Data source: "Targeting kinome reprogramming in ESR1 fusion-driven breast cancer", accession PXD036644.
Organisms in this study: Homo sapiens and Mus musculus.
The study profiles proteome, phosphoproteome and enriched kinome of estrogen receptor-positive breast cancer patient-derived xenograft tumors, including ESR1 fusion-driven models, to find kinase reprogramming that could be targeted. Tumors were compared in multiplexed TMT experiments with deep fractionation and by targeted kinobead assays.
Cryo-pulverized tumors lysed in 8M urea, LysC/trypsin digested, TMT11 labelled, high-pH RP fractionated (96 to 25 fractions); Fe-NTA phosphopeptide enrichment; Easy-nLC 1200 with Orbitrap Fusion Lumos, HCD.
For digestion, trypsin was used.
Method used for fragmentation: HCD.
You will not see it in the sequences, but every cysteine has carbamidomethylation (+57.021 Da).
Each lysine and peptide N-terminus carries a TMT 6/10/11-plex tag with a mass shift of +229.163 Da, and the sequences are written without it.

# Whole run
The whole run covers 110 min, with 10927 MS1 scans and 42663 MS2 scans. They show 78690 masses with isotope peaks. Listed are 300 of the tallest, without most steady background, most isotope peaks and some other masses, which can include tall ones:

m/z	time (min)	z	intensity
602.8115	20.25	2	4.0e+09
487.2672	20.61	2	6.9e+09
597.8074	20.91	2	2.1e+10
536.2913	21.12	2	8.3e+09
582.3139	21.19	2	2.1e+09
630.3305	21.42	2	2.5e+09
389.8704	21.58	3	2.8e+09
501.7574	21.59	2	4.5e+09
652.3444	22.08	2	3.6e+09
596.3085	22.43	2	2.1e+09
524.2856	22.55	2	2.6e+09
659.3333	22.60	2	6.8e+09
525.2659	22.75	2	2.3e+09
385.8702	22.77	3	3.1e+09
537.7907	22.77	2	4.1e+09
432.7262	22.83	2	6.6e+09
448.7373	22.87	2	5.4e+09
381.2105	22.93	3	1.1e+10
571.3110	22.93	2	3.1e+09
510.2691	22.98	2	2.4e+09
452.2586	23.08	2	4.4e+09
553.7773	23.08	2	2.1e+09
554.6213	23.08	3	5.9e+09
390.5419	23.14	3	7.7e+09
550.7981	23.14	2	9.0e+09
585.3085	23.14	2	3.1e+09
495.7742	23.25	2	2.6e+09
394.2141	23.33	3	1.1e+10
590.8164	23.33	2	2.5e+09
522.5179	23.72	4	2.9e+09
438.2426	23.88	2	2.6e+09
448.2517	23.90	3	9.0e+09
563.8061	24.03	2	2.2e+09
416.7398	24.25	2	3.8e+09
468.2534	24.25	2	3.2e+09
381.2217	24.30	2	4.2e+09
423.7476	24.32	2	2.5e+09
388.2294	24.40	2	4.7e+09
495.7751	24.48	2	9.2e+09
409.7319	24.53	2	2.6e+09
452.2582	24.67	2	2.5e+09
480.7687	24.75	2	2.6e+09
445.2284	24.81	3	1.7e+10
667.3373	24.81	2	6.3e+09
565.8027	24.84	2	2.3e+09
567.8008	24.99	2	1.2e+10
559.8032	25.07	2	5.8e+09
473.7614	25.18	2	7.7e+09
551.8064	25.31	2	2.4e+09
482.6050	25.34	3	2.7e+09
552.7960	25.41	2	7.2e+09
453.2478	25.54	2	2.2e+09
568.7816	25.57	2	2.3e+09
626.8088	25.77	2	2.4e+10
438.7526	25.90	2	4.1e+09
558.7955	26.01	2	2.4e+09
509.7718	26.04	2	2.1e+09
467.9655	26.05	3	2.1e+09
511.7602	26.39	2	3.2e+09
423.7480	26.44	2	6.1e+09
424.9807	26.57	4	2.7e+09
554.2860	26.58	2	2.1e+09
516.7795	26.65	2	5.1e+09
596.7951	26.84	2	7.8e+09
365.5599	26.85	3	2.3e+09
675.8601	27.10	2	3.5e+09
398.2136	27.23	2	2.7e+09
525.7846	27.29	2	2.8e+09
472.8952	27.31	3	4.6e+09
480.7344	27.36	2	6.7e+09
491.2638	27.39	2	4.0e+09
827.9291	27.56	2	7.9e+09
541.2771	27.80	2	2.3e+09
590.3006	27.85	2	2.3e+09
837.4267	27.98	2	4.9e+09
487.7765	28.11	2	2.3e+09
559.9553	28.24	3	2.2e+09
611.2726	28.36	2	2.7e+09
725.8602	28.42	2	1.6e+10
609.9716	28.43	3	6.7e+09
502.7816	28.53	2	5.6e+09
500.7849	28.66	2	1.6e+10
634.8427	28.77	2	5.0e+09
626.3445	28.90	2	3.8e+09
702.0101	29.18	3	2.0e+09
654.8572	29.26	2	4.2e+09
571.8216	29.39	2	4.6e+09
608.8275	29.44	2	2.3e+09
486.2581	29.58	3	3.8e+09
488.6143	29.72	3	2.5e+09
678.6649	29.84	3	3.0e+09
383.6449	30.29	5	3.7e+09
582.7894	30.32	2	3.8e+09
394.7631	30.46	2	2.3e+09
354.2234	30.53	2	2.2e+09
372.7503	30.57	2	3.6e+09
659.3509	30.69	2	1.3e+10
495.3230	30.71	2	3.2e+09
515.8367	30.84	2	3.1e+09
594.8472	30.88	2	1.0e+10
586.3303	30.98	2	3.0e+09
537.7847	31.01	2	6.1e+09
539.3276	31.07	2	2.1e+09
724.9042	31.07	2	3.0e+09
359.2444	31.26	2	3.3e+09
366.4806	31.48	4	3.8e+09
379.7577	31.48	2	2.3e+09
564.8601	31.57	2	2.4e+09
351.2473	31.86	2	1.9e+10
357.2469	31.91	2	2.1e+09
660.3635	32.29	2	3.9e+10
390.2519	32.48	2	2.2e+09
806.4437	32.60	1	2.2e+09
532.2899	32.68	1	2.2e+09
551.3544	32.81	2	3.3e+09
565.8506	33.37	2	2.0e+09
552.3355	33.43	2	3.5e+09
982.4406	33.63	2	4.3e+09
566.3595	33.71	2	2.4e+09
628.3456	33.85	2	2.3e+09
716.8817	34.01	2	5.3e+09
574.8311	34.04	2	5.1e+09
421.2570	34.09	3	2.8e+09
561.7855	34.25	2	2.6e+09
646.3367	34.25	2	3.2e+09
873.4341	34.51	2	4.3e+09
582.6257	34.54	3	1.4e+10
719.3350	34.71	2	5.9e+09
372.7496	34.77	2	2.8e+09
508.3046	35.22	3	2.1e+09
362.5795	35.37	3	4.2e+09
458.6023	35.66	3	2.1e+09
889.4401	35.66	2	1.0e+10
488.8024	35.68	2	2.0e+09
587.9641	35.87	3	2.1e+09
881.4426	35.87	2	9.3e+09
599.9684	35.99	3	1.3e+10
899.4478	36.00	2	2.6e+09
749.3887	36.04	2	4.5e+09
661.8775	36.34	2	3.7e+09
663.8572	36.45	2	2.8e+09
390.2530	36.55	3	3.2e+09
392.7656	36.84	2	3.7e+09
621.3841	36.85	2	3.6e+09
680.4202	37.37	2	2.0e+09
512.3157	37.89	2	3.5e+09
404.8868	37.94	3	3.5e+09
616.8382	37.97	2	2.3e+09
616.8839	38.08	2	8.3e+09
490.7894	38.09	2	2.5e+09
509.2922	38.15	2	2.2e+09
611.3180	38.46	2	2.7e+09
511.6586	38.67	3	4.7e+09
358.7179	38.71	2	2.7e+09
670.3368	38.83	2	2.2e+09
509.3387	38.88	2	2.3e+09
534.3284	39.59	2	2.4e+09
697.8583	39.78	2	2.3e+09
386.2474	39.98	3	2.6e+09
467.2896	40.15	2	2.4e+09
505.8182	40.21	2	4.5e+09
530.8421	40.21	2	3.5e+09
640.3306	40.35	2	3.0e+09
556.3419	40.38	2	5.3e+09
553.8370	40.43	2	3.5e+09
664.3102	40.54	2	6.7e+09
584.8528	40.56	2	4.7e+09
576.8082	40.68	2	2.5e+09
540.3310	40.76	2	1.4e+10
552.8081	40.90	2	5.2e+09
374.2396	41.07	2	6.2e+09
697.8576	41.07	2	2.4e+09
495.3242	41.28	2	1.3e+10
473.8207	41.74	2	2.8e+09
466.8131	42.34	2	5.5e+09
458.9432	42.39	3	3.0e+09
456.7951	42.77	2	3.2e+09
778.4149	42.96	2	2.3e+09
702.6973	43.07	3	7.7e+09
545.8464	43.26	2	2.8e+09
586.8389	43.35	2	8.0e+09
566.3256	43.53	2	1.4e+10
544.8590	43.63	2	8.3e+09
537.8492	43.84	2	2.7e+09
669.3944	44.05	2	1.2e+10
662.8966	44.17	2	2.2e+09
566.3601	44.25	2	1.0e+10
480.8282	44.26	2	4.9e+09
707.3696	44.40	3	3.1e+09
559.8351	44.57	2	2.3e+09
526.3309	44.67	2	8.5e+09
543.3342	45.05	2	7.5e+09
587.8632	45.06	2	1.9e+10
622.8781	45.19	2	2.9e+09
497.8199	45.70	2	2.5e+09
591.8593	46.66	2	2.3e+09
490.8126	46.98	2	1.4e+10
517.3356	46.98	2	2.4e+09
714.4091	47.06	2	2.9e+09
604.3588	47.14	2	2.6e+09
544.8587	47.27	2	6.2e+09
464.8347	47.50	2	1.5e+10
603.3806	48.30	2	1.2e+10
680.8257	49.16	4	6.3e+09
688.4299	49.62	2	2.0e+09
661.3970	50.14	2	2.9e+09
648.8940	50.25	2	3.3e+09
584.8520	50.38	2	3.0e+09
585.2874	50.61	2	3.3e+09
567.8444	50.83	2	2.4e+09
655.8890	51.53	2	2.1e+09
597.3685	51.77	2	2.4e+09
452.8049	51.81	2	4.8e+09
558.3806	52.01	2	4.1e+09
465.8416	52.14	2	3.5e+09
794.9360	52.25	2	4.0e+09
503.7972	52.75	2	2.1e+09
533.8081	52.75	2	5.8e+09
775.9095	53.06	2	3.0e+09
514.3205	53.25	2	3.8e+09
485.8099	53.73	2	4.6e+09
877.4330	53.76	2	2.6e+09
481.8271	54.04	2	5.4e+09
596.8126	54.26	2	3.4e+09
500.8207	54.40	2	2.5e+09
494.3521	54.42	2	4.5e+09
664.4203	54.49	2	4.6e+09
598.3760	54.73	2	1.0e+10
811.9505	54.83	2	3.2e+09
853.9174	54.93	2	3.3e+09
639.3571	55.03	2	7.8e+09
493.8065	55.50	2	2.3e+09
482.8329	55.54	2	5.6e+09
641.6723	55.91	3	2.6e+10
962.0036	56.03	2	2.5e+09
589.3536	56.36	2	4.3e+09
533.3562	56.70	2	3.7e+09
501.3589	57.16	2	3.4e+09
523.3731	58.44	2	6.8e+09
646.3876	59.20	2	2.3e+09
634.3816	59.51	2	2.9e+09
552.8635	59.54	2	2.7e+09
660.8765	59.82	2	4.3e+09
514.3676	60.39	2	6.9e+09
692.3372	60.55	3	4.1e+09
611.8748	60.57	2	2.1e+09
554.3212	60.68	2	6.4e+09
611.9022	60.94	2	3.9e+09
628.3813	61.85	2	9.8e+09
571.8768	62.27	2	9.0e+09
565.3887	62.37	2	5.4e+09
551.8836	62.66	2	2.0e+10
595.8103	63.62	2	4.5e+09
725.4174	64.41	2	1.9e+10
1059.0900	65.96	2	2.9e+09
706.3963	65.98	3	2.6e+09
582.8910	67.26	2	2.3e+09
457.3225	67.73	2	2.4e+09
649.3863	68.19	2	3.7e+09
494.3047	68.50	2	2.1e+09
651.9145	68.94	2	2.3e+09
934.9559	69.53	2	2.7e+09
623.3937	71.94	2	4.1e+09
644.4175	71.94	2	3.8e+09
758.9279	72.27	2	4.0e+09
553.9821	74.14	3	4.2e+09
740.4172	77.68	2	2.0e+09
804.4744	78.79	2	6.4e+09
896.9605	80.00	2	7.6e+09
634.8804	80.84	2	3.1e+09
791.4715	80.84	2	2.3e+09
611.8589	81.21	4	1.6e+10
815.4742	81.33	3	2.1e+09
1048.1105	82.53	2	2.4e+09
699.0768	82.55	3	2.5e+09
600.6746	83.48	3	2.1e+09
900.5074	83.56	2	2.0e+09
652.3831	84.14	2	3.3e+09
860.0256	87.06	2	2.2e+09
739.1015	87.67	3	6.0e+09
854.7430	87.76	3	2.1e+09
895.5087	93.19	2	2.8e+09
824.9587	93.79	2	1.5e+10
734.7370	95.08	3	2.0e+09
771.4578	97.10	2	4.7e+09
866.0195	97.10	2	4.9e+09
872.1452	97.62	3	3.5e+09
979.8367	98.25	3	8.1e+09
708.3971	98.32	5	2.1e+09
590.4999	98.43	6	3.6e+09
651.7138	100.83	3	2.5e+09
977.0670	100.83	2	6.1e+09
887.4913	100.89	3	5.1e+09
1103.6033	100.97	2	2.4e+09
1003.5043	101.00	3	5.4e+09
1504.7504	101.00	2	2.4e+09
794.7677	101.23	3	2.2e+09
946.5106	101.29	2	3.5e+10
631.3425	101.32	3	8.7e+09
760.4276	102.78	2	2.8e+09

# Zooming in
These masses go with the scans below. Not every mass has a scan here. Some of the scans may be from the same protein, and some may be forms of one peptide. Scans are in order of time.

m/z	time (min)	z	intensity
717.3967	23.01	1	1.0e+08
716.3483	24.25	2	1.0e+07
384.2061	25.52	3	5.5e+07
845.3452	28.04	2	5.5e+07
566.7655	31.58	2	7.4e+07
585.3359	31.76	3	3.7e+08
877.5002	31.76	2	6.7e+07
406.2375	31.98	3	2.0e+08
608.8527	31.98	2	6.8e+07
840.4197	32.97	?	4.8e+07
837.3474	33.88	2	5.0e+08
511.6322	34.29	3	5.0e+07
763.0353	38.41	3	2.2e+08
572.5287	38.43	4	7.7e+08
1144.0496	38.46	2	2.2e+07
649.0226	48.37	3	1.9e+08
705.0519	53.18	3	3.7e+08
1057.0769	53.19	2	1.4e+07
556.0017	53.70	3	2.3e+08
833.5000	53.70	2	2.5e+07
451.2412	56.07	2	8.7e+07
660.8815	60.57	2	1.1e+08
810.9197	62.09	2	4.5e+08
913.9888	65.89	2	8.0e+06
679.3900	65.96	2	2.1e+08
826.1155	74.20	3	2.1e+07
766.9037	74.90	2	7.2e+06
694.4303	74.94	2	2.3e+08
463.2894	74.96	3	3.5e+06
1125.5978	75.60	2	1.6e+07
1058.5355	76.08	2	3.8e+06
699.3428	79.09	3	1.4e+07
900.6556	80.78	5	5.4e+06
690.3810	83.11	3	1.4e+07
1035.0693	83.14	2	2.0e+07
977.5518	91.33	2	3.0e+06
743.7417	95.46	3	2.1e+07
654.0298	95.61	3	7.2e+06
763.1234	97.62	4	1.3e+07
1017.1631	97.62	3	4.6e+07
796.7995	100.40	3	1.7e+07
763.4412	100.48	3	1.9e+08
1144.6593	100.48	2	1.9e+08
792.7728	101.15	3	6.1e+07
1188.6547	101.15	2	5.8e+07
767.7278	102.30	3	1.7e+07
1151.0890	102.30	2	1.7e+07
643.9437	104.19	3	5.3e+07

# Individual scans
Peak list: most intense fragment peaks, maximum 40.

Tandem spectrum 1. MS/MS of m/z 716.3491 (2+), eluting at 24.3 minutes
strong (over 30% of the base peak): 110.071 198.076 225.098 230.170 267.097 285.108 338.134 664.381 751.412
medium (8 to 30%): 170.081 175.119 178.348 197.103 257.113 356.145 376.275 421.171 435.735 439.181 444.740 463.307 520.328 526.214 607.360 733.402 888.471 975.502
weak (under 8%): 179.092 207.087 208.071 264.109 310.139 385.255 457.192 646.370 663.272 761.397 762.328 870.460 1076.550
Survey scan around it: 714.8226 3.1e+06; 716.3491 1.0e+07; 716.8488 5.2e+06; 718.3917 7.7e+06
Suggested sequence: not identified

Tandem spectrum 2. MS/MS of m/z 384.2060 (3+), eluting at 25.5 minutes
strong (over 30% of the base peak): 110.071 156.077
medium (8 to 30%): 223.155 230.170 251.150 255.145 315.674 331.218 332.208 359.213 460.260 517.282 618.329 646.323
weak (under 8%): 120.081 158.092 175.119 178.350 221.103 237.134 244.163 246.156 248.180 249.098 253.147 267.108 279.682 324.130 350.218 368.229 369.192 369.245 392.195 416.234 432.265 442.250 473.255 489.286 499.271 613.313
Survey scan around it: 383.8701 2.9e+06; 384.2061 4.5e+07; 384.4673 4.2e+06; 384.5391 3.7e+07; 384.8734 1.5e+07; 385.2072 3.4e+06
Suggested sequence: ETGEHLVH
Conf.: 0.99
Peak identities:
ion	m/z
y1	156.077
y2	255.145
y3	368.229
y4^2	253.147
b1	359.213
b2	460.260
b3	517.282
b4	646.323
b5^2	392.195
y2-H2O	237.134
y3-H2O	350.218
b2-H2O	442.250
b3-H2O	499.271
a1	331.218
a2	432.265
a3	489.286
a4	618.329
int HL-CO	223.155
int EH-H2O	249.098
int HL	251.150
int EH	267.108
int GEH	324.130
imm(H)	110.071
cleaved tag	230.170

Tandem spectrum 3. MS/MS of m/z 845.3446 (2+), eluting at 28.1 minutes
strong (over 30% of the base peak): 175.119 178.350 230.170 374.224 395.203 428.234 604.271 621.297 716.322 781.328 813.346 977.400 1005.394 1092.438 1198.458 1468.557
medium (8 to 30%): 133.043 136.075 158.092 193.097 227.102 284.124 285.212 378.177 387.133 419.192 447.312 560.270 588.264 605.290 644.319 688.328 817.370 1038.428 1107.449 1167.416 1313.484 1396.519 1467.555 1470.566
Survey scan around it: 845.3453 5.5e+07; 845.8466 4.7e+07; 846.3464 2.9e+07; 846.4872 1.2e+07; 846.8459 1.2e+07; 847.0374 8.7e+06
Suggested sequence: M[Oxidation]DCQECPEGYR
Conf.: 0.99
Peak identities:
ion	m/z
y1	175.119
y3	395.203
y5	621.297
y6	781.328
y8	1038.428
y9	1198.458
y10	1313.484
y1-NH3	158.092
y3-NH3	378.177
y5-NH3	604.271
b2-CH4SO	428.234
b3-CH4SO	588.264
b4-CH4SO	716.322
b6-CH4SO	1005.394
precursor-CH4SO^2	813.346
int PEG	284.124
int ECP	387.133
imm(C(cam))	133.043
imm(Y)	136.075
cleaved tag	230.170

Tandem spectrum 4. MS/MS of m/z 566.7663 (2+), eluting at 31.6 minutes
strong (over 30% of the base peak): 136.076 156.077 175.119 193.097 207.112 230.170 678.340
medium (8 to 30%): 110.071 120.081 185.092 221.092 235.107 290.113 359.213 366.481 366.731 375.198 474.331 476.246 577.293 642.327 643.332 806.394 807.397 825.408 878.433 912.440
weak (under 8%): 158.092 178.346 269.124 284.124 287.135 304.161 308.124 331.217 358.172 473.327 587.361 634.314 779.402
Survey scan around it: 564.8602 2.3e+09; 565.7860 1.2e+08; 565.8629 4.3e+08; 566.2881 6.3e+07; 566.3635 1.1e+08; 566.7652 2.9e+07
Suggested sequence: not identified

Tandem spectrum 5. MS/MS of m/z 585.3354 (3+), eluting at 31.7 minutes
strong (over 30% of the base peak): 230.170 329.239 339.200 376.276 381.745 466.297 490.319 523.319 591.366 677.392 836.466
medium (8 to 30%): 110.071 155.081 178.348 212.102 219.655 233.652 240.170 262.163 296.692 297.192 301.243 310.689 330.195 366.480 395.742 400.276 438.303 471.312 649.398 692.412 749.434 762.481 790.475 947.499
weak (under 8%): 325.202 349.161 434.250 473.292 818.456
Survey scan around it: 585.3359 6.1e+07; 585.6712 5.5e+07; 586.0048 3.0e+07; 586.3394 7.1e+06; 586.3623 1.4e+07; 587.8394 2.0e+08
Suggested sequence: VHGPGIQSGTTNK
Conf.: 0.99
Peak identities:
ion	m/z
y1	376.276
y2	490.319
y3	591.366
y4	692.412
y5	749.434
y6	836.466
b1	329.239
b2	466.297
b2^2	233.652
b3	523.319
b3^2	262.163
b4^2	310.689
b5	677.392
b5^2	339.200
b6	790.475
b6^2	395.742
y2-NH3	473.292
y6-H2O	818.456
y7-NH3	947.499
b5-H2O^2	330.195
a1	301.243
a2	438.303
a5	649.398
a6	762.481
int GP	155.081
int GPG	212.102
int HGPG	349.161
imm(H)	110.071
cleaved tag	230.170

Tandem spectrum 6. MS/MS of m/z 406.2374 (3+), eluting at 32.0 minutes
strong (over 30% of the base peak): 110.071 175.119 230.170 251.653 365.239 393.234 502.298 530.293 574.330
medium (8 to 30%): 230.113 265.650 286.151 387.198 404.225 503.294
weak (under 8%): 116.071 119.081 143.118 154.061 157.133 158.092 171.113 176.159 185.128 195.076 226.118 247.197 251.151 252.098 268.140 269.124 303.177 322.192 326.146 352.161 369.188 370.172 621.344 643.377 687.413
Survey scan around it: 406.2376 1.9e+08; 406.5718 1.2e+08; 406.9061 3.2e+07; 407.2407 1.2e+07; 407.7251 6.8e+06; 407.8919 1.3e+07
Suggested sequence: YHLAVTQR
Conf.: 0.99
Peak identities:
ion	m/z
y1	175.119
y2	303.177
y3	404.225
y4	503.294
y5	574.330
y6	687.413
b1	393.234
b2	530.293
b2^2	265.650
b3	643.377
b3^2	322.192
y1-NH3	158.092
y2-NH3	286.151
y3-NH3	387.198
a1	365.239
a2	502.298
int AV-CO	143.118
int LA-CO	157.133
int AV	171.113
int LA	185.128
int TQ	230.113
int HL	251.151
imm(H)	110.071
cleaved tag	230.170

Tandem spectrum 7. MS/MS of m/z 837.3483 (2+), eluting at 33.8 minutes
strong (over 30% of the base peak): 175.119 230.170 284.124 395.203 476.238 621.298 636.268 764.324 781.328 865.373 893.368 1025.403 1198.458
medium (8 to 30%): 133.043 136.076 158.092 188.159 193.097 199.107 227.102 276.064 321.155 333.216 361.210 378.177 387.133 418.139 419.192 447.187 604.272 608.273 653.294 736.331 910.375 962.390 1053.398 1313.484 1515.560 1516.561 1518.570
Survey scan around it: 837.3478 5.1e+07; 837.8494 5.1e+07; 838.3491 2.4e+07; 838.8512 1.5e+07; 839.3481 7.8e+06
Compared with scan 3, the neutral mass is about 15.99 Da lighter. Recurring here: scan 3's y1, y3, y5, y6, y9 and y10.
Suggested sequence: MDCQECPEGYR
Conf.: 0.99
Peak identities:
ion	m/z
y1	175.119
y3	395.203
y5	621.298
y6	781.328
y7	910.375
y9	1198.458
y10	1313.484
b1	361.210
b2	476.238
b3	636.268
b4	764.324
b5	893.368
b6	1053.398
y1-NH3	158.092
y2-NH3	321.155
y3-NH3	378.177
y5-NH3	604.272
a1	333.216
a3	608.273
a4	736.331
a5	865.373
a6	1025.403
int PE-CO	199.107
int PE	227.102
int DC	276.064
int PEG	284.124
int ECP	387.133
int CQE	418.139
int PEGY	447.187
imm(C(cam))	133.043
imm(Y)	136.076
cleaved tag	230.170

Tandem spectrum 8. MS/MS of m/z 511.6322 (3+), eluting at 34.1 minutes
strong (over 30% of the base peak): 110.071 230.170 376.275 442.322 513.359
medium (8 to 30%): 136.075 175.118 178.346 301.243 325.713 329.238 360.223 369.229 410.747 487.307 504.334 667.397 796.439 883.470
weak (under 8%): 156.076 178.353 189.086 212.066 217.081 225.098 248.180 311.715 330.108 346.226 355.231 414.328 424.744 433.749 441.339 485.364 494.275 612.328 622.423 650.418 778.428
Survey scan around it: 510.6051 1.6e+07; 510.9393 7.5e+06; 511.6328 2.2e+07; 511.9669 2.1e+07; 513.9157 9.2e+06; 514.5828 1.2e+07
Suggested sequence: VIAHSEYQK
Conf.: 0.99
Peak identities:
ion	m/z
y1	376.275
y2	504.334
y3	667.397
y4	796.439
y5	883.470
b1	329.238
b2	442.322
b3	513.359
b4	650.418
b4^2	325.713
b5^2	369.229
b6^2	433.749
y2-NH3	487.307
y4-H2O	778.428
b5-H2O^2	360.223
b6-H2O^2	424.744
a1	301.243
a2	414.328
a3	485.364
a4	622.423
int SE-CO	189.086
int SE	217.081
int HS	225.098
imm(H)	110.071
imm(Y)	136.075
cleaved tag	230.170

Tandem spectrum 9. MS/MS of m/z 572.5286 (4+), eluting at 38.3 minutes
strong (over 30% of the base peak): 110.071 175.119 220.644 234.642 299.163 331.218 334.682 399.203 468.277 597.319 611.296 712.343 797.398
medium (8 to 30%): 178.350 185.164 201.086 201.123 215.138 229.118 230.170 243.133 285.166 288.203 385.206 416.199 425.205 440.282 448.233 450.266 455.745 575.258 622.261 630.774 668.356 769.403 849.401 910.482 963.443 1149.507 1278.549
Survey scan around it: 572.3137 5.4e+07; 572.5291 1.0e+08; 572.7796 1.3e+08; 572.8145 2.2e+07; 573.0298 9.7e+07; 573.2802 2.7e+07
Suggested sequence: THEAEIVEGENHTYCIR
Conf.: 0.99
Peak identities:
ion	m/z
y1	175.119
y2	288.203
y3	448.233
y4	611.296
y5	712.343
y6	849.401
y6^2	425.205
y7	963.443
y9	1149.507
y9^2	575.258
y10	1278.549
b1	331.218
b2	468.277
b2^2	234.642
b3	597.319
b3^2	299.163
b4	668.356
b4^2	334.682
b5	797.398
b5^2	399.203
b6	910.482
b6^2	455.745
y6-H2O^2	416.199
y10-H2O^2	630.774
b2-H2O	450.266
a2	440.282
a5	769.403
int EA	201.086
int VE-CO	201.123
int EI-CO	215.138
int VE	229.118
int EI	243.133
imm(H)	110.071
cleaved tag	230.170

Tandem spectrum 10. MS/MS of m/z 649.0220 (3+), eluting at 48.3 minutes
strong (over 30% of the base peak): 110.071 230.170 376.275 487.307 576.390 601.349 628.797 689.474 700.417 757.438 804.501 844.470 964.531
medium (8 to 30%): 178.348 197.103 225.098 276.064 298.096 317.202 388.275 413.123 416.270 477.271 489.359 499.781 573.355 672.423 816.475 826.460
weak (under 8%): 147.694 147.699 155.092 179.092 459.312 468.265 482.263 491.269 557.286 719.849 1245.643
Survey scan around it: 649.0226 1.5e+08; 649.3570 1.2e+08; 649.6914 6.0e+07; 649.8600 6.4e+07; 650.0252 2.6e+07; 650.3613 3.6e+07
Suggested sequence: SVANVGSHCDLSLK
Conf.: 0.99
Peak identities:
ion	m/z
y1	376.275
y2	489.359
y3	576.390
y4	689.474
y5	804.501
y6	964.531
y9	1245.643
b1	317.202
b2	416.270
b3	487.307
b4	601.349
b5	700.417
b6	757.438
b7	844.470
b8^2	491.269
b10^2	628.797
b7-H2O	826.460
b8-H2O^2	482.263
b12-H2O^2	719.849
a2	388.275
a3	459.312
a4	573.355
a5	672.423
a7	816.475
int SH-CO	197.103
int SH	225.098
int CD	276.064
int HC	298.096
int HCD	413.123
imm(H)	110.071
cleaved tag	230.170

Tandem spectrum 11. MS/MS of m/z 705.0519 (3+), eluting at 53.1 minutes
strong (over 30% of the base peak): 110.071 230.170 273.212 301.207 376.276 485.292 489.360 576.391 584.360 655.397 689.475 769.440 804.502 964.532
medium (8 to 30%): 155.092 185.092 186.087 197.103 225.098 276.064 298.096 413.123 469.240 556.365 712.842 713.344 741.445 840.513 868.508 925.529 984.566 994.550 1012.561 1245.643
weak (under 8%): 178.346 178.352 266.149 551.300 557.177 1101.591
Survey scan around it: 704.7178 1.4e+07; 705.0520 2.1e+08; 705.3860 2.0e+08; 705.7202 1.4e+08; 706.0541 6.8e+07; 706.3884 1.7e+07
Compared with scan 10, the neutral mass is about 168.09 Da heavier. Shared peaks include that scan's y1, y2, y3, y4, y5, y6 and y9. Shifted by that mass: scan 10's b1 to 485.292 (b3 here), b2 to 584.360 (b4 here), b3 to 655.397 (b5 here), b4 to 769.440 (b6 here), b5 to 868.508 (b7 here).
Suggested sequence: APSVANVGSHCDLSLK
Conf.: 0.99
Peak identities:
ion	m/z
y1	376.276
y2	489.360
y3	576.391
y4	689.475
y5	804.502
y6	964.532
y7	1101.591
y7^2	551.300
y9	1245.643
b1	301.207
b3	485.292
b4	584.360
b5	655.397
b6	769.440
b7	868.508
b8	925.529
b9	1012.561
b12^2	712.842
b9-H2O	994.550
a1	273.212
a4	556.365
a6	741.445
a7	840.513
a9	984.566
int PS	185.092
int AN	186.087
int SH-CO	197.103
int SH	225.098
int CD	276.064
int HC	298.096
int HCD	413.123
int PSVAN	469.240
imm(H)	110.071
cleaved tag	230.170
b12^2 iso1	713.344

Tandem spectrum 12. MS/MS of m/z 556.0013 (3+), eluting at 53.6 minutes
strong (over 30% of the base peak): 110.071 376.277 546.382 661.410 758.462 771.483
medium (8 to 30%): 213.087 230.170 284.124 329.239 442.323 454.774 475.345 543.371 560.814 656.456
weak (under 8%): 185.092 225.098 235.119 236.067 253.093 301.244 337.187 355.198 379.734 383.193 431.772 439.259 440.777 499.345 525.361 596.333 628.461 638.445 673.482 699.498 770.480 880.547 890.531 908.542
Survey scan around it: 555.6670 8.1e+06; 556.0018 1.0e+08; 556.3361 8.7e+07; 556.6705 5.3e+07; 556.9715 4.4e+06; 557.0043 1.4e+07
Suggested sequence: VLTLDHPDAVK
Conf.: 0.99
Peak identities:
ion	m/z
y1	376.277
y2	475.345
y3	546.382
y4	661.410
y5	758.462
y5^2	379.734
b1	329.239
b2	442.323
b3	543.371
b4	656.456
b5	771.483
b6	908.542
b6^2	454.774
b8^2	560.814
b9^2	596.333
y6-H2O^2	439.259
b3-H2O	525.361
b4-H2O	638.445
b6-H2O	890.531
a1	301.244
a4	628.461
a6	880.547
int PD-CO	185.092
int PD	213.087
int DH-CO	225.098
int HP	235.119
int DH	253.093
int PDA	284.124
int PDAV	383.193
imm(H)	110.071
cleaved tag	230.170

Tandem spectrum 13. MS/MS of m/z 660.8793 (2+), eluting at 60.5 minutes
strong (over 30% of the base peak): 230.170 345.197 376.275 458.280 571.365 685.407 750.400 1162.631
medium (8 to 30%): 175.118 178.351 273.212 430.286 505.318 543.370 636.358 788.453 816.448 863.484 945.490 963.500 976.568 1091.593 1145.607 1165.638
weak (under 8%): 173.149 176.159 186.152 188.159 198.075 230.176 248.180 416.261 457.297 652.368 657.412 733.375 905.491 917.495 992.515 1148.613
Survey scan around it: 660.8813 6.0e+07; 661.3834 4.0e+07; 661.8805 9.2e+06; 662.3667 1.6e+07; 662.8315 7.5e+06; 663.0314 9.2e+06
Suggested sequence: DILNMEK
Conf.: 0.99
Peak identities:
ion	m/z
y1	376.275
y2	505.318
y3	636.358
y4	750.400
y5	863.484
y6	976.568
b1	345.197
b2	458.280
b3	571.365
b4	685.407
b5	816.448
b6	945.490
y4-NH3	733.375
a2	430.286
a3	543.370
a4	657.412
a5	788.453
a6	917.495
precursor-NH3^2	652.368
cleaved tag	230.170

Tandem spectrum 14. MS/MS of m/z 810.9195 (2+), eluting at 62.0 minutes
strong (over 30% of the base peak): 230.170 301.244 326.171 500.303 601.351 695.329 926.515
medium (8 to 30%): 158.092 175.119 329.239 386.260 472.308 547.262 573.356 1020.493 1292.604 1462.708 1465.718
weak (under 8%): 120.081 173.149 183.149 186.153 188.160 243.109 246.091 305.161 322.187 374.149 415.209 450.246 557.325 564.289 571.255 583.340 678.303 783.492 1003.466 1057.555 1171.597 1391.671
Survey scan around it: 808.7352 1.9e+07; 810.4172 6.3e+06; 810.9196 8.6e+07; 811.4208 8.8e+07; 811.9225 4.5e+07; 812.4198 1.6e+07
Suggested sequence: VGNTPLDMNQFR
Conf.: 0.99
Peak identities:
ion	m/z
y1	175.119
y2	322.187
y3	450.246
y4	564.289
y5	695.329
y8	1020.493
y11	1292.604
b1	329.239
b2	386.260
b3	500.303
b4	601.351
b7	926.515
b8	1057.555
b9	1171.597
y1-NH3	158.092
y2-NH3	305.161
y4-NH3	547.262
y5-NH3	678.303
y8-NH3	1003.466
b4-H2O	583.340
a1	301.244
a3	472.308
a4	573.356
int NQ	243.109
int MN	246.091
int PLD	326.171
int MNQ	374.149
int PLDMN	571.255
imm(F)	120.081
cleaved tag	230.170

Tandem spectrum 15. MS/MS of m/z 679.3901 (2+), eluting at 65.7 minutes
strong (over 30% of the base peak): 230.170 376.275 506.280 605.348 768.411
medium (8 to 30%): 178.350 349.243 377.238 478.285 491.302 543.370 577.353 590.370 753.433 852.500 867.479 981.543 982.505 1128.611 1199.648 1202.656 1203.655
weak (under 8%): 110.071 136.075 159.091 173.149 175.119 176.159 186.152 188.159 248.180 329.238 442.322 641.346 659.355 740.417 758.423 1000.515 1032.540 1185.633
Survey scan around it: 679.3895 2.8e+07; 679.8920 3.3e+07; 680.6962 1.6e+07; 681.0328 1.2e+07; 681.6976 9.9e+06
Suggested sequence: FEVYVDK
Conf.: 0.99
Peak identities:
ion	m/z
y1	376.275
y2	491.302
y3	590.370
y4	753.433
y5	852.500
y6	981.543
b1	377.238
b2	506.280
b3	605.348
b4	768.411
b5	867.479
b6	982.505
a1	349.243
a2	478.285
a3	577.353
a4	740.417
imm(Y)	136.075
cleaved tag	230.170

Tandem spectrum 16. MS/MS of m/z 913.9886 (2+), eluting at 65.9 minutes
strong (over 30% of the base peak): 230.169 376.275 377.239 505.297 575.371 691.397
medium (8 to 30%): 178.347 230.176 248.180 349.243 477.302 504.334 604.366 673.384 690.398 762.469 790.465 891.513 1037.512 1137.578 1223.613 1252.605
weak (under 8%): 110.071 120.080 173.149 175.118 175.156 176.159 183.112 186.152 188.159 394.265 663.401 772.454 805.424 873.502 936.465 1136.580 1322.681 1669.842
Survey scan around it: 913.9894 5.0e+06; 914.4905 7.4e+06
Suggested sequence: FQVSVTMDDAQK
Conf.: 0.99
Peak identities:
ion	m/z
y1	376.275
y2	504.334
y3	575.371
y4	690.398
y5	805.424
y6	936.465
y7	1037.512
y8	1136.580
y9	1223.613
y10	1322.681
b1	377.239
b2	505.297
b3	604.366
b4	691.397
b5	790.465
b6	891.513
b8	1137.578
b9	1252.605
b4-H2O	673.384
b5-H2O	772.454
b6-H2O	873.502
a1	349.243
a2	477.302
a4	663.401
a5	762.469
imm(F)	120.080
cleaved tag	230.169

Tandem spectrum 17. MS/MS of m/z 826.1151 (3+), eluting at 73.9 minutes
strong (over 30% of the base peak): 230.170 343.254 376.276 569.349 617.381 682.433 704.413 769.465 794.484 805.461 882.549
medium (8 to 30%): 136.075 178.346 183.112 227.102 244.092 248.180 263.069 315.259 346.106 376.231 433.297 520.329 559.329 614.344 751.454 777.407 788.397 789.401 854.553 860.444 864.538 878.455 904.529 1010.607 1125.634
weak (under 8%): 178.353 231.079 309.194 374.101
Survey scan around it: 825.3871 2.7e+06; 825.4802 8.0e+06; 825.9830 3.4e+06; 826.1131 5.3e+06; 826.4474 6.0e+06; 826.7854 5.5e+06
Suggested sequence: IPEISIQDM[Oxidation]TAQVTSPSGK
Conf.: 0.99
Peak identities:
ion	m/z
y1	376.276
y2	433.297
y3	520.329
y4	617.381
y4^2	309.194
y5	704.413
y6	805.461
y7	904.529
b1	343.254
b3	569.349
b4	682.433
b5	769.465
b6	882.549
b7	1010.607
b8	1125.634
b5-H2O	751.454
b6-H2O	864.538
a1	315.259
a6	854.553
int PE	227.102
int QD	244.092
int DM[Oxidation]	263.069
cleaved tag	230.170

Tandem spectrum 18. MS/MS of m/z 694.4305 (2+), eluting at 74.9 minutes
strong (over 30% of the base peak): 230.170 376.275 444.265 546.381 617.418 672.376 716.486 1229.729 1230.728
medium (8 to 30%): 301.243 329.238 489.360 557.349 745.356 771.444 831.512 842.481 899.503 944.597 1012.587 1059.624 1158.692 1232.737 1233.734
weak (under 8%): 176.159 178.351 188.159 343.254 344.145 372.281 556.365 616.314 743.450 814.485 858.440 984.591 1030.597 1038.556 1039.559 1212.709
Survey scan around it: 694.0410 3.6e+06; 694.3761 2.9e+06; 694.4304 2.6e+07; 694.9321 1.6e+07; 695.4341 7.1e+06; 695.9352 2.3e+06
Suggested sequence: VDLDVAGLK
Conf.: 0.99
Peak identities:
ion	m/z
y1	376.275
y2	489.360
y3	546.381
y4	617.418
y5	716.486
y6	831.512
y7	944.597
y8	1059.624
b1	329.238
b2	444.265
b3	557.349
b4	672.376
b5	771.444
b6	842.481
b7	899.503
b8	1012.587
y6-NH3	814.485
a1	301.243
a5	743.450
a8	984.591
int DLD	344.145
cleaved tag	230.170

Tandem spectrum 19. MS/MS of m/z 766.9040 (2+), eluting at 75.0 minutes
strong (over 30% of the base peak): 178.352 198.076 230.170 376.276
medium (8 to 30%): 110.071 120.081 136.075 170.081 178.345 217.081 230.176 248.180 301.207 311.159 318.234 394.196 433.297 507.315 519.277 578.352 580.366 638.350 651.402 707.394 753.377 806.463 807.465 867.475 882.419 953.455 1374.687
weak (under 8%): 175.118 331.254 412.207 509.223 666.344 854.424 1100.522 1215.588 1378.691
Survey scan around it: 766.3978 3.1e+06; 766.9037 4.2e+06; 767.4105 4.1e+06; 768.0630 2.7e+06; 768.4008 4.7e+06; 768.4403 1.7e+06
Suggested sequence: AW[Dioxidation]FSEAFGK
Conf.: 0.90
Peak identities:
ion	m/z
y1	376.276
y2	433.297
y3	580.366
y4	651.402
y6	867.475
b1	301.207
b2	519.277
b3	666.344
b4	753.377
b5	882.419
b6	953.455
b7	1100.522
y8-NH3	1215.588
a3	638.350
a5	854.424
imm(F)	120.081
cleaved tag	230.170

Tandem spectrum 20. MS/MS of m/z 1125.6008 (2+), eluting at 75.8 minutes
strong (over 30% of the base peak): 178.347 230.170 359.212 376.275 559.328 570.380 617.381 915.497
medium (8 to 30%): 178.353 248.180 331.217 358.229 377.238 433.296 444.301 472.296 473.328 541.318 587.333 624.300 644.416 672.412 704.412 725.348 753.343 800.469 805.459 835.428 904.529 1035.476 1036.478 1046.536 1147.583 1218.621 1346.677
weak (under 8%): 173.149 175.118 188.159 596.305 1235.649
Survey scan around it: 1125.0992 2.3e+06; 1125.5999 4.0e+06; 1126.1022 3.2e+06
Compared with scan 17, this peptide measures about 226.14 Da lighter. The peaks in common include that scan's y1, y2, y4, y5, y6 and y7.
Suggested sequence: EISIQDMTAQVTSPSGK
Conf.: 0.99
Peak identities:
ion	m/z
y1	376.275
y2	433.296
y4	617.381
y5	704.412
y6	805.459
y7	904.529
b1	359.212
b2	472.296
b3	559.328
b4	672.412
b5	800.469
b6	915.497
b7	1046.536
b8	1147.583
b9	1218.621
b10	1346.677
b3-H2O	541.318
a1	331.217
a2	444.301
a4	644.416
cleaved tag	230.170

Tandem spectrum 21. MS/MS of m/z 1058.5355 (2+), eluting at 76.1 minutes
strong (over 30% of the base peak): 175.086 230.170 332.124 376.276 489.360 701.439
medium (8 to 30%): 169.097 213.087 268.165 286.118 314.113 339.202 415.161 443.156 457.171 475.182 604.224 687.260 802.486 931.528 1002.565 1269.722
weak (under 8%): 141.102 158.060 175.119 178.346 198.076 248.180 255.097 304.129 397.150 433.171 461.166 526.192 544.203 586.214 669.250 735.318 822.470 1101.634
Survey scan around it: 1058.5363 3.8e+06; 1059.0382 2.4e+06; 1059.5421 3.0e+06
Suggested sequence: no reliable match

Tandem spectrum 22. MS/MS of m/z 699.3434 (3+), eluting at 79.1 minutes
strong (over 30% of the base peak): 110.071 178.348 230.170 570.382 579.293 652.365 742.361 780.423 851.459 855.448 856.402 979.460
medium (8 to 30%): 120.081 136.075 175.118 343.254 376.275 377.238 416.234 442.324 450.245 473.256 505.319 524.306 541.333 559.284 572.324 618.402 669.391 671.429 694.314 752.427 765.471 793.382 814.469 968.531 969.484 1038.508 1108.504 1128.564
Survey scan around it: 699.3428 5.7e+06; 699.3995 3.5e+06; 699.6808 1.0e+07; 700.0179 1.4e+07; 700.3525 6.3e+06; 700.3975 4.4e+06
Suggested sequence: FFQQAHEWVDEGFAR
Conf.: 0.99
Peak identities:
ion	m/z
y1	175.118
y4	450.245
y5	579.293
y6	694.314
y7	793.382
y8	979.460
y9	1108.504
b1	377.238
b2	524.306
b3	652.365
b4	780.423
b5	851.459
b7^2	559.284
a4	752.427
imm(H)	110.071
imm(F)	120.081
cleaved tag	230.170

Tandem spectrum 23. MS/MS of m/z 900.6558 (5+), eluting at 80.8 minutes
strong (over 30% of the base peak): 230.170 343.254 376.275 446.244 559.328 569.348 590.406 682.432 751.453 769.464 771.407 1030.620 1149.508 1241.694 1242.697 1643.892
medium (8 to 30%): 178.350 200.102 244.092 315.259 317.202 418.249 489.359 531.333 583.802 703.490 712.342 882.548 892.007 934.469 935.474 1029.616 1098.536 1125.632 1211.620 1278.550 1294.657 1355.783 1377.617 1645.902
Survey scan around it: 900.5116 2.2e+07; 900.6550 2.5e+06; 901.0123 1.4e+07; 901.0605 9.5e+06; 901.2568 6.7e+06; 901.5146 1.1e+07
Relative to scan 9, the neutral mass is about 2212.16 Da heavier. Recurring here: that scan's y5, y9 and y10.
Suggested sequence: IPEISIQDMTAQVTSPSGKTHEAEIVEGENHTYCIR
Conf.: 0.90
Peak identities:
ion	m/z
y5	712.342
y9	1149.508
y10	1278.550
y11	1377.617
b1	343.254
b3	569.348
b4	682.432
b5	769.464
b6	882.548
b8	1125.632
b5-H2O	751.453
a1	315.259
cleaved tag	230.170
Probably co-isolated: SELPDYYLTIK, 2+, precursor 900.51. Ions: y1 376.275, b2 446.244, y2 489.359, b3 559.328, y3 590.406, y4 703.490, b5 771.407, b6 934.469, y6 1029.616, y8 1241.694

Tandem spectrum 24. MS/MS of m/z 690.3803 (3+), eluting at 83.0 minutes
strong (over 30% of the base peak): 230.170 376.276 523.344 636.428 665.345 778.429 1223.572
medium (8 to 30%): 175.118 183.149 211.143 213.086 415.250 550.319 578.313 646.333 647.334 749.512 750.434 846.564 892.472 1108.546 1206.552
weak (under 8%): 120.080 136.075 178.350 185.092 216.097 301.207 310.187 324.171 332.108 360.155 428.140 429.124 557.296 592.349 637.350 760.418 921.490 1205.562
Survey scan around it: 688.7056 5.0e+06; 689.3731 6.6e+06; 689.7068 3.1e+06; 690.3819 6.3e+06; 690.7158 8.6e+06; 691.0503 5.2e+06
Suggested sequence: ANYSLNTDDPLIFK
Conf.: 0.99
Peak identities:
ion	m/z
y1	376.276
y2	523.344
y3	636.428
y4	749.512
y5	846.564
b1	301.207
b2	415.250
b3	578.313
b4	665.345
b5	778.429
b6	892.472
b8	1108.546
b9	1223.572
y9-H2O^2	637.350
b4-H2O	647.334
b5-H2O	760.418
b9-H2O	1205.562
b9-NH3	1206.552
a3	550.319
a5	750.434
int PL-CO	183.149
int DP-CO	185.092
int PL	211.143
int DP	213.086
int NT	216.097
int TDD	332.108
imm(F)	120.080
imm(Y)	136.075
cleaved tag	230.170

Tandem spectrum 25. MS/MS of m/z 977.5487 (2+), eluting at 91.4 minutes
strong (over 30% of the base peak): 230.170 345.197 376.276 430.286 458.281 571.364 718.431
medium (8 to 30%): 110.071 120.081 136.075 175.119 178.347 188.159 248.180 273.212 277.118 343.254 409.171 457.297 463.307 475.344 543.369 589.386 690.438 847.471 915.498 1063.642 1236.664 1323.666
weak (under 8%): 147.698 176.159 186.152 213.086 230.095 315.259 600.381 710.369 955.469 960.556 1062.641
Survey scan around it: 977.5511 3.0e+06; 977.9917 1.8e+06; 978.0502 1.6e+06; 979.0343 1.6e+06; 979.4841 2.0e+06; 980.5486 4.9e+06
Suggested sequence: DILFP[Oxidation]YIEENVK
Conf.: 0.70
Not ruled out: anything else (prob. 0.30)
Peak identities:
ion	m/z
y1	376.276
y2	475.344
y3	589.386
y5	847.471
y6	960.556
b1	345.197
b2	458.281
b3	571.364
b4	718.431
b8	1236.664
a2	430.286
a3	543.369
a4	690.438
int P[Oxidation]Y	277.118
imm(F)	120.081
imm(Y)	136.075
cleaved tag	230.170

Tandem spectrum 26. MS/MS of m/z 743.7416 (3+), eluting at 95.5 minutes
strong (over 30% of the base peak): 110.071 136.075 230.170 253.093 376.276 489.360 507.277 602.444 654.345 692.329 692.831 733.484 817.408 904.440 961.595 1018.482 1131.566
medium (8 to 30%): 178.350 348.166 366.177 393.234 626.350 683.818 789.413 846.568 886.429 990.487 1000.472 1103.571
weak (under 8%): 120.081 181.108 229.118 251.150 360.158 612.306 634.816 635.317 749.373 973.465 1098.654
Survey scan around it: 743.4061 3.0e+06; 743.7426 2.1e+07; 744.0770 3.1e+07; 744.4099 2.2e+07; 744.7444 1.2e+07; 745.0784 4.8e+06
Suggested sequence: YNFYSNLHDIMLLK
Conf.: 0.99
Peak identities:
ion	m/z
y1	376.276
y2	489.360
y3	602.444
y4	733.484
y5	846.568
y6	961.595
y7	1098.654
b1	393.234
b2	507.277
b3	654.345
b4	817.408
b5	904.440
b6	1018.482
b7	1131.566
b8^2	634.816
b9^2	692.329
b5-H2O	886.429
b6-H2O	1000.472
b9-NH3^2	683.818
a3	626.350
a4	789.413
a6	990.487
a7	1103.571
int DI	229.118
int LH	251.150
int HD	253.093
int DIM	360.158
int LHD	366.177
imm(H)	110.071
imm(F)	120.081
imm(Y)	136.075
cleaved tag	230.170
b8^2 iso1	635.317
b9^2 iso1	692.831

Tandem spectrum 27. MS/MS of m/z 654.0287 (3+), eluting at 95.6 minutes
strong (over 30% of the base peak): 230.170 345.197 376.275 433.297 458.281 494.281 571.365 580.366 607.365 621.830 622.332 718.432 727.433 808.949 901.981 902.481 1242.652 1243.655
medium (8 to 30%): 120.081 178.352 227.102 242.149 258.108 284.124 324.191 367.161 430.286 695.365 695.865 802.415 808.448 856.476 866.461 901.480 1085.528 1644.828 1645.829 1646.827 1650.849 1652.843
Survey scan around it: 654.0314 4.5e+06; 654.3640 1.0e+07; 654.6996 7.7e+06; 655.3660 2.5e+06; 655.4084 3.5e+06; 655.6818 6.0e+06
Suggested sequence: DILFPYIEENVK, carrying a sodium ion in place of a proton (+21.982 Da) at an undetermined site
Conf.: 0.90
Peak identities:
ion	m/z
y1	376.275
y8^2	621.830
y9^2	695.365
y11^2	808.448
b1	345.197
b2	458.281
b3	571.365
b4	718.432
b8	1242.652
a2	430.286
imm(F)	120.081
cleaved tag	230.170
y8^2 iso1	622.332
y9^2 iso1	695.865
b8 iso1	1243.655

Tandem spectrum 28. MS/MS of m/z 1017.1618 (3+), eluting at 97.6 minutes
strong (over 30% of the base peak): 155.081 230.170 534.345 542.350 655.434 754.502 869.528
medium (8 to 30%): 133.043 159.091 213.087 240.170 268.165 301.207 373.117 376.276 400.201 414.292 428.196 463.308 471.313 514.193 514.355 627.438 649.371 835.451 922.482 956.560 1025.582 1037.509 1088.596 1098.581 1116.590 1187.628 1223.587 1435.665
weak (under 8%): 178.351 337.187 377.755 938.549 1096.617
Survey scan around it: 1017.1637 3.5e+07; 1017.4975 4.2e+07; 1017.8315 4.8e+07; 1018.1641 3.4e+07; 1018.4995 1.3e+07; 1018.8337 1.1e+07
Suggested sequence: ALGALVDSCAPGLCPDWDSWDASK
Conf.: 0.99
Peak identities:
ion	m/z
y1	376.276
y2	463.308
y3	534.345
y4	649.371
y5	835.451
y6	922.482
y7	1037.509
y8	1223.587
y10	1435.665
b1	301.207
b2	414.292
b3	471.313
b4	542.350
b5	655.434
b6	754.502
b7	869.528
b8	956.560
b9	1116.590
b10	1187.628
b8-H2O	938.549
b9-H2O	1098.581
a4	514.355
a5	627.438
a9	1088.596
int PG	155.081
int PD	213.087
int PGL	268.165
int CPD	373.117
int PGLC	428.196
int PDWD	514.193
imm(C(cam))	133.043
imm(W)	159.091
cleaved tag	230.170

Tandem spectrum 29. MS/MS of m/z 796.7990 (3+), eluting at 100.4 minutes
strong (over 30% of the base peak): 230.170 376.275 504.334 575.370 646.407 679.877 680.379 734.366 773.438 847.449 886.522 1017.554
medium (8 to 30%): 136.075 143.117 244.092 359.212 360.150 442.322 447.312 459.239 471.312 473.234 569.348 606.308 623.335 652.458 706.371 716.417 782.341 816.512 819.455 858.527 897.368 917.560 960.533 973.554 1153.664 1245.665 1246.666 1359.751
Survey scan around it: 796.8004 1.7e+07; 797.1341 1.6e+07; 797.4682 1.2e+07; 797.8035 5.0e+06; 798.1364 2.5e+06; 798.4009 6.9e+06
Suggested sequence: EPLFGISTGNLITGLAAGAK
Conf.: 0.50
Not ruled out: EPLFGISTGNIITGLAAGAK (prob. 0.50)
Peak identities under the best match:
ion	m/z
y1	376.275
y2	447.312
y3	504.334
y4	575.370
y5	646.407
y7	816.512
y8	917.560
b1	359.212
b3	569.348
b4	716.417
b5	773.438
b6	886.522
b7	973.554
b10	1245.665
a6	858.527
int STGN	360.150
cleaved tag	230.170
b10 iso1	1246.666

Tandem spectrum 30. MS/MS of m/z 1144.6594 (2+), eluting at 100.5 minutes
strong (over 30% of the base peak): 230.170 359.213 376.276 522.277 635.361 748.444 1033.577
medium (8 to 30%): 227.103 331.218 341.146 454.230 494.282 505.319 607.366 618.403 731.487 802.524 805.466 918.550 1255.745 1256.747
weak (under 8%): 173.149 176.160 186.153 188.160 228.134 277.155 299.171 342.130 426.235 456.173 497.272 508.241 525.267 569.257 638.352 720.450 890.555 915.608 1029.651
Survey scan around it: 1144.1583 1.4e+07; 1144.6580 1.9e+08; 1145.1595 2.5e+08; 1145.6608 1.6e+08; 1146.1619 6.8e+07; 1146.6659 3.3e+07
Suggested sequence: EYLIGLDPENLALLEK
Conf.: 0.99
Peak identities:
ion	m/z
y1	376.276
y2	505.319
y3	618.403
y4	731.487
y5	802.524
y6	915.608
y7	1029.651
y9	1255.745
b1	359.213
b2	522.277
b3	635.361
b4	748.444
b5	805.466
b6	918.550
b7	1033.577
a1	331.218
a2	494.282
a3	607.366
a4	720.450
a6	890.555
int PE	227.103
int NL	228.134
int YL	277.155
int NLA	299.171
int PEN	341.146
int DPE	342.130
int PENL	454.230
int DPEN	456.173
int PENLA	525.267
int PENLAL	638.352
cleaved tag	230.170
y9 iso1	1256.747

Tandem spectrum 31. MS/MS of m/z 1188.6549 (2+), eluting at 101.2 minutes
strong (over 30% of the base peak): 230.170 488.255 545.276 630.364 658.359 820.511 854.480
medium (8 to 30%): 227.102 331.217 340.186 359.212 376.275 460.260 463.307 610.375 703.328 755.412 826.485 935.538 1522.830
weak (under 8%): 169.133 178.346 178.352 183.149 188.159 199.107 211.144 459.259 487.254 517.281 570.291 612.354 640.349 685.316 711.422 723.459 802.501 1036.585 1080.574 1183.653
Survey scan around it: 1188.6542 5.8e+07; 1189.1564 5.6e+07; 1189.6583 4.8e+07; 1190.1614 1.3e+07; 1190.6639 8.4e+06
Suggested sequence: EEGLPVPELFTDPLFSK
Conf.: 0.99
Peak identities:
ion	m/z
y1	376.275
y2	463.307
y3	610.375
y4	723.459
y5	820.511
y6	935.538
y7	1036.585
y8	1183.653
y11	1522.830
b1	359.212
b2	488.255
b3	545.276
b4	658.359
b5	755.412
b6	854.480
b8	1080.574
y5-H2O	802.501
b4-H2O	640.349
a1	331.217
a2	460.260
a3	517.281
a4	630.364
a6	826.485
int LP-CO	183.149
int PE-CO	199.107
int LP	211.144
int PE	227.102
int PEL	340.186
int PELF	487.254
int PELFTD	703.328
cleaved tag	230.170

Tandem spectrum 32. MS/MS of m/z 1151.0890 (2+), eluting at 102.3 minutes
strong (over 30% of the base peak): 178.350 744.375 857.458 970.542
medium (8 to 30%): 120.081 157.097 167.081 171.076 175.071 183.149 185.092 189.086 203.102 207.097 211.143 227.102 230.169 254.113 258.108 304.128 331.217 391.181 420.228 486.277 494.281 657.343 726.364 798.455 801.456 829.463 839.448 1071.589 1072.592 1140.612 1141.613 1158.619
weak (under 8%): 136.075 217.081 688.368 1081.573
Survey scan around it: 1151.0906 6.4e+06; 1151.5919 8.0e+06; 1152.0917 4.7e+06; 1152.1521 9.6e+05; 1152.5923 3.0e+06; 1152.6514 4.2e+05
Suggested sequence: TYYSLITSFSELYLPSST
Conf.: 0.99
Peak identities:
ion	m/z
y2	207.097
y4	391.181
b1	331.217
b2	494.281
b3	657.343
b4	744.375
b5	857.458
b6	970.542
b7	1071.589
b8	1158.619
y2-H2O	189.086
b4-H2O	726.364
b5-H2O	839.448
b8-H2O	1140.612
a5	829.463
int PS-CO	157.097
int PS-H2O	167.081
int SS	175.071
int LP-CO	183.149
int PS	185.092
int LP	211.143
int SE	217.081
imm(F)	120.081
imm(Y)	136.075
cleaved tag	230.169
b7 iso1	1072.592
b8-H2O iso1	1141.613

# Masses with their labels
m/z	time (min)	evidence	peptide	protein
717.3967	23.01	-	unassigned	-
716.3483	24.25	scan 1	unassigned	-
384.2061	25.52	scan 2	ETGEHLVH	FLNA
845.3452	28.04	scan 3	M[Oxidation]DCQECPEGYR	FLNA
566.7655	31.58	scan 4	unassigned	-
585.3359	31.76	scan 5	VHGPGIQSGTTNK	FLNA
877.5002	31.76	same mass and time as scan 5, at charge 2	VHGPGIQSGTTNK	FLNA
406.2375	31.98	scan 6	YHLAVTQR	Aoc3
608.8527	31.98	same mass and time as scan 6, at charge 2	YHLAVTQR	Aoc3
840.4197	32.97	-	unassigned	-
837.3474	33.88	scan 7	MDCQECPEGYR	FLNA
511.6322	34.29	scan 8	VIAHSEYQK	MTHFS
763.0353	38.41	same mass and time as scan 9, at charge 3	THEAEIVEGENHTYCIR	FLNA
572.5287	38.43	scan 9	THEAEIVEGENHTYCIR	FLNA
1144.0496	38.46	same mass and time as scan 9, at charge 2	THEAEIVEGENHTYCIR	FLNA
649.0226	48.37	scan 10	SVANVGSHCDLSLK	FLNA
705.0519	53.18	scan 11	APSVANVGSHCDLSLK	FLNA
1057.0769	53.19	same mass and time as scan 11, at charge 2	APSVANVGSHCDLSLK	FLNA
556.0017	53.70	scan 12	VLTLDHPDAVK	GGPS1
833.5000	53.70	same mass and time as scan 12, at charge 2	VLTLDHPDAVK	GGPS1
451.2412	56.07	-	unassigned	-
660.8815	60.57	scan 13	DILNMEK	CPS1
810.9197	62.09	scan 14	VGNTPLDMNQFR	CROT
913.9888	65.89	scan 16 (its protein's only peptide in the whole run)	FQVSVTMDDAQK	Wnk1 (rests on one peptide)
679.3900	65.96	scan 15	FEVYVDK	FLNA
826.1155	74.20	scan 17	IPEISIQDM[Oxidation]TAQVTSPSGK	FLNA
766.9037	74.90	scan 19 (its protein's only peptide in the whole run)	AW[Dioxidation]FSEAFGK	Apoc1 (rests on one peptide)
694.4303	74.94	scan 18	VDLDVAGLK	Aoc3
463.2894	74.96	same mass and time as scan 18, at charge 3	VDLDVAGLK	Aoc3
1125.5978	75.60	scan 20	EISIQDMTAQVTSPSGK	FLNA
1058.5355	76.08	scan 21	unassigned	-
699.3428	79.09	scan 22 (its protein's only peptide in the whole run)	FFQQAHEWVDEGFAR	ARHGEF40 (rests on one peptide)
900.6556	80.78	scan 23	IPEISIQDMTAQVTSPSGKTHEAEIVEGENHTYCIR	FLNA
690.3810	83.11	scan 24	ANYSLNTDDPLIFK	ADA
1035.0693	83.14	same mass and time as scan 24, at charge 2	ANYSLNTDDPLIFK	ADA
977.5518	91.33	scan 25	DILFP[Oxidation]YIEENVK (uncertain)	ENOPH1, if the peptide is right
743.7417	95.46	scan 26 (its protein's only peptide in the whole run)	YNFYSNLHDIMLLK	Mcpt4 (rests on one peptide)
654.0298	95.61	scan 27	DILFPYIEENVK + a sodium ion in place of a proton (+21.982 Da) (site open)	ENOPH1
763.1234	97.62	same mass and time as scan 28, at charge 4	ALGALVDSCAPGLCPDWDSWDASK	FLNA
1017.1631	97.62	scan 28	ALGALVDSCAPGLCPDWDSWDASK	FLNA
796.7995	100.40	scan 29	EPLFGISTGNLITGLAAGAK (I or L uncertain)	CPS1
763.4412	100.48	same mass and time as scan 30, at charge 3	EYLIGLDPENLALLEK	CROT
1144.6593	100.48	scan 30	EYLIGLDPENLALLEK	CROT
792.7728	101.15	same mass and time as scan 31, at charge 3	EEGLPVPELFTDPLFSK	CROT
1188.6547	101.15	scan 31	EEGLPVPELFTDPLFSK	CROT
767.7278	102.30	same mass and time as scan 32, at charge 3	TYYSLITSFSELYLPSST	ENOPH1
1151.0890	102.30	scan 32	TYYSLITSFSELYLPSST	ENOPH1
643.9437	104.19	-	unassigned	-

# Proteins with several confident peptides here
- Scans 2, 3, 5, 7, 9, 10, 11, 15, 17, 20, 23 and 28: 11 peptides of Filamin-A (FLNA, P21333). These scans cover residues 197-220, 370-376, 1360-1372, 2015-2022, 2150-2201 and 2474-2484 of its 2647 residues.
- Scans 6 and 18: 2 peptides of Amine oxidase [copper-containing] 3 (Aoc3, O70423, Mus musculus). These scans cover residues 528-536 and 630-637 of its 765 residues.
- Scans 13 and 29: 2 peptides of Carbamoyl-phosphate synthase [ammonia], mitochondrial (CPS1, P31327). These scans cover residues 288-307 and 883-889 of its 1500 residues.
- Scans 14, 30 and 31: 3 peptides of Peroxisomal carnitine O-octanoyltransferase (CROT, Q9UKG9). These scans cover residues 149-160, 253-268 and 516-532 of its 612 residues.
- Scans 27 and 32: 2 peptides of Enolase-phosphatase E1 (ENOPH1, Q9UHY7). These scans cover residues 29-40 and 244-261 of its 261 residues. Scan 25 may belong here too.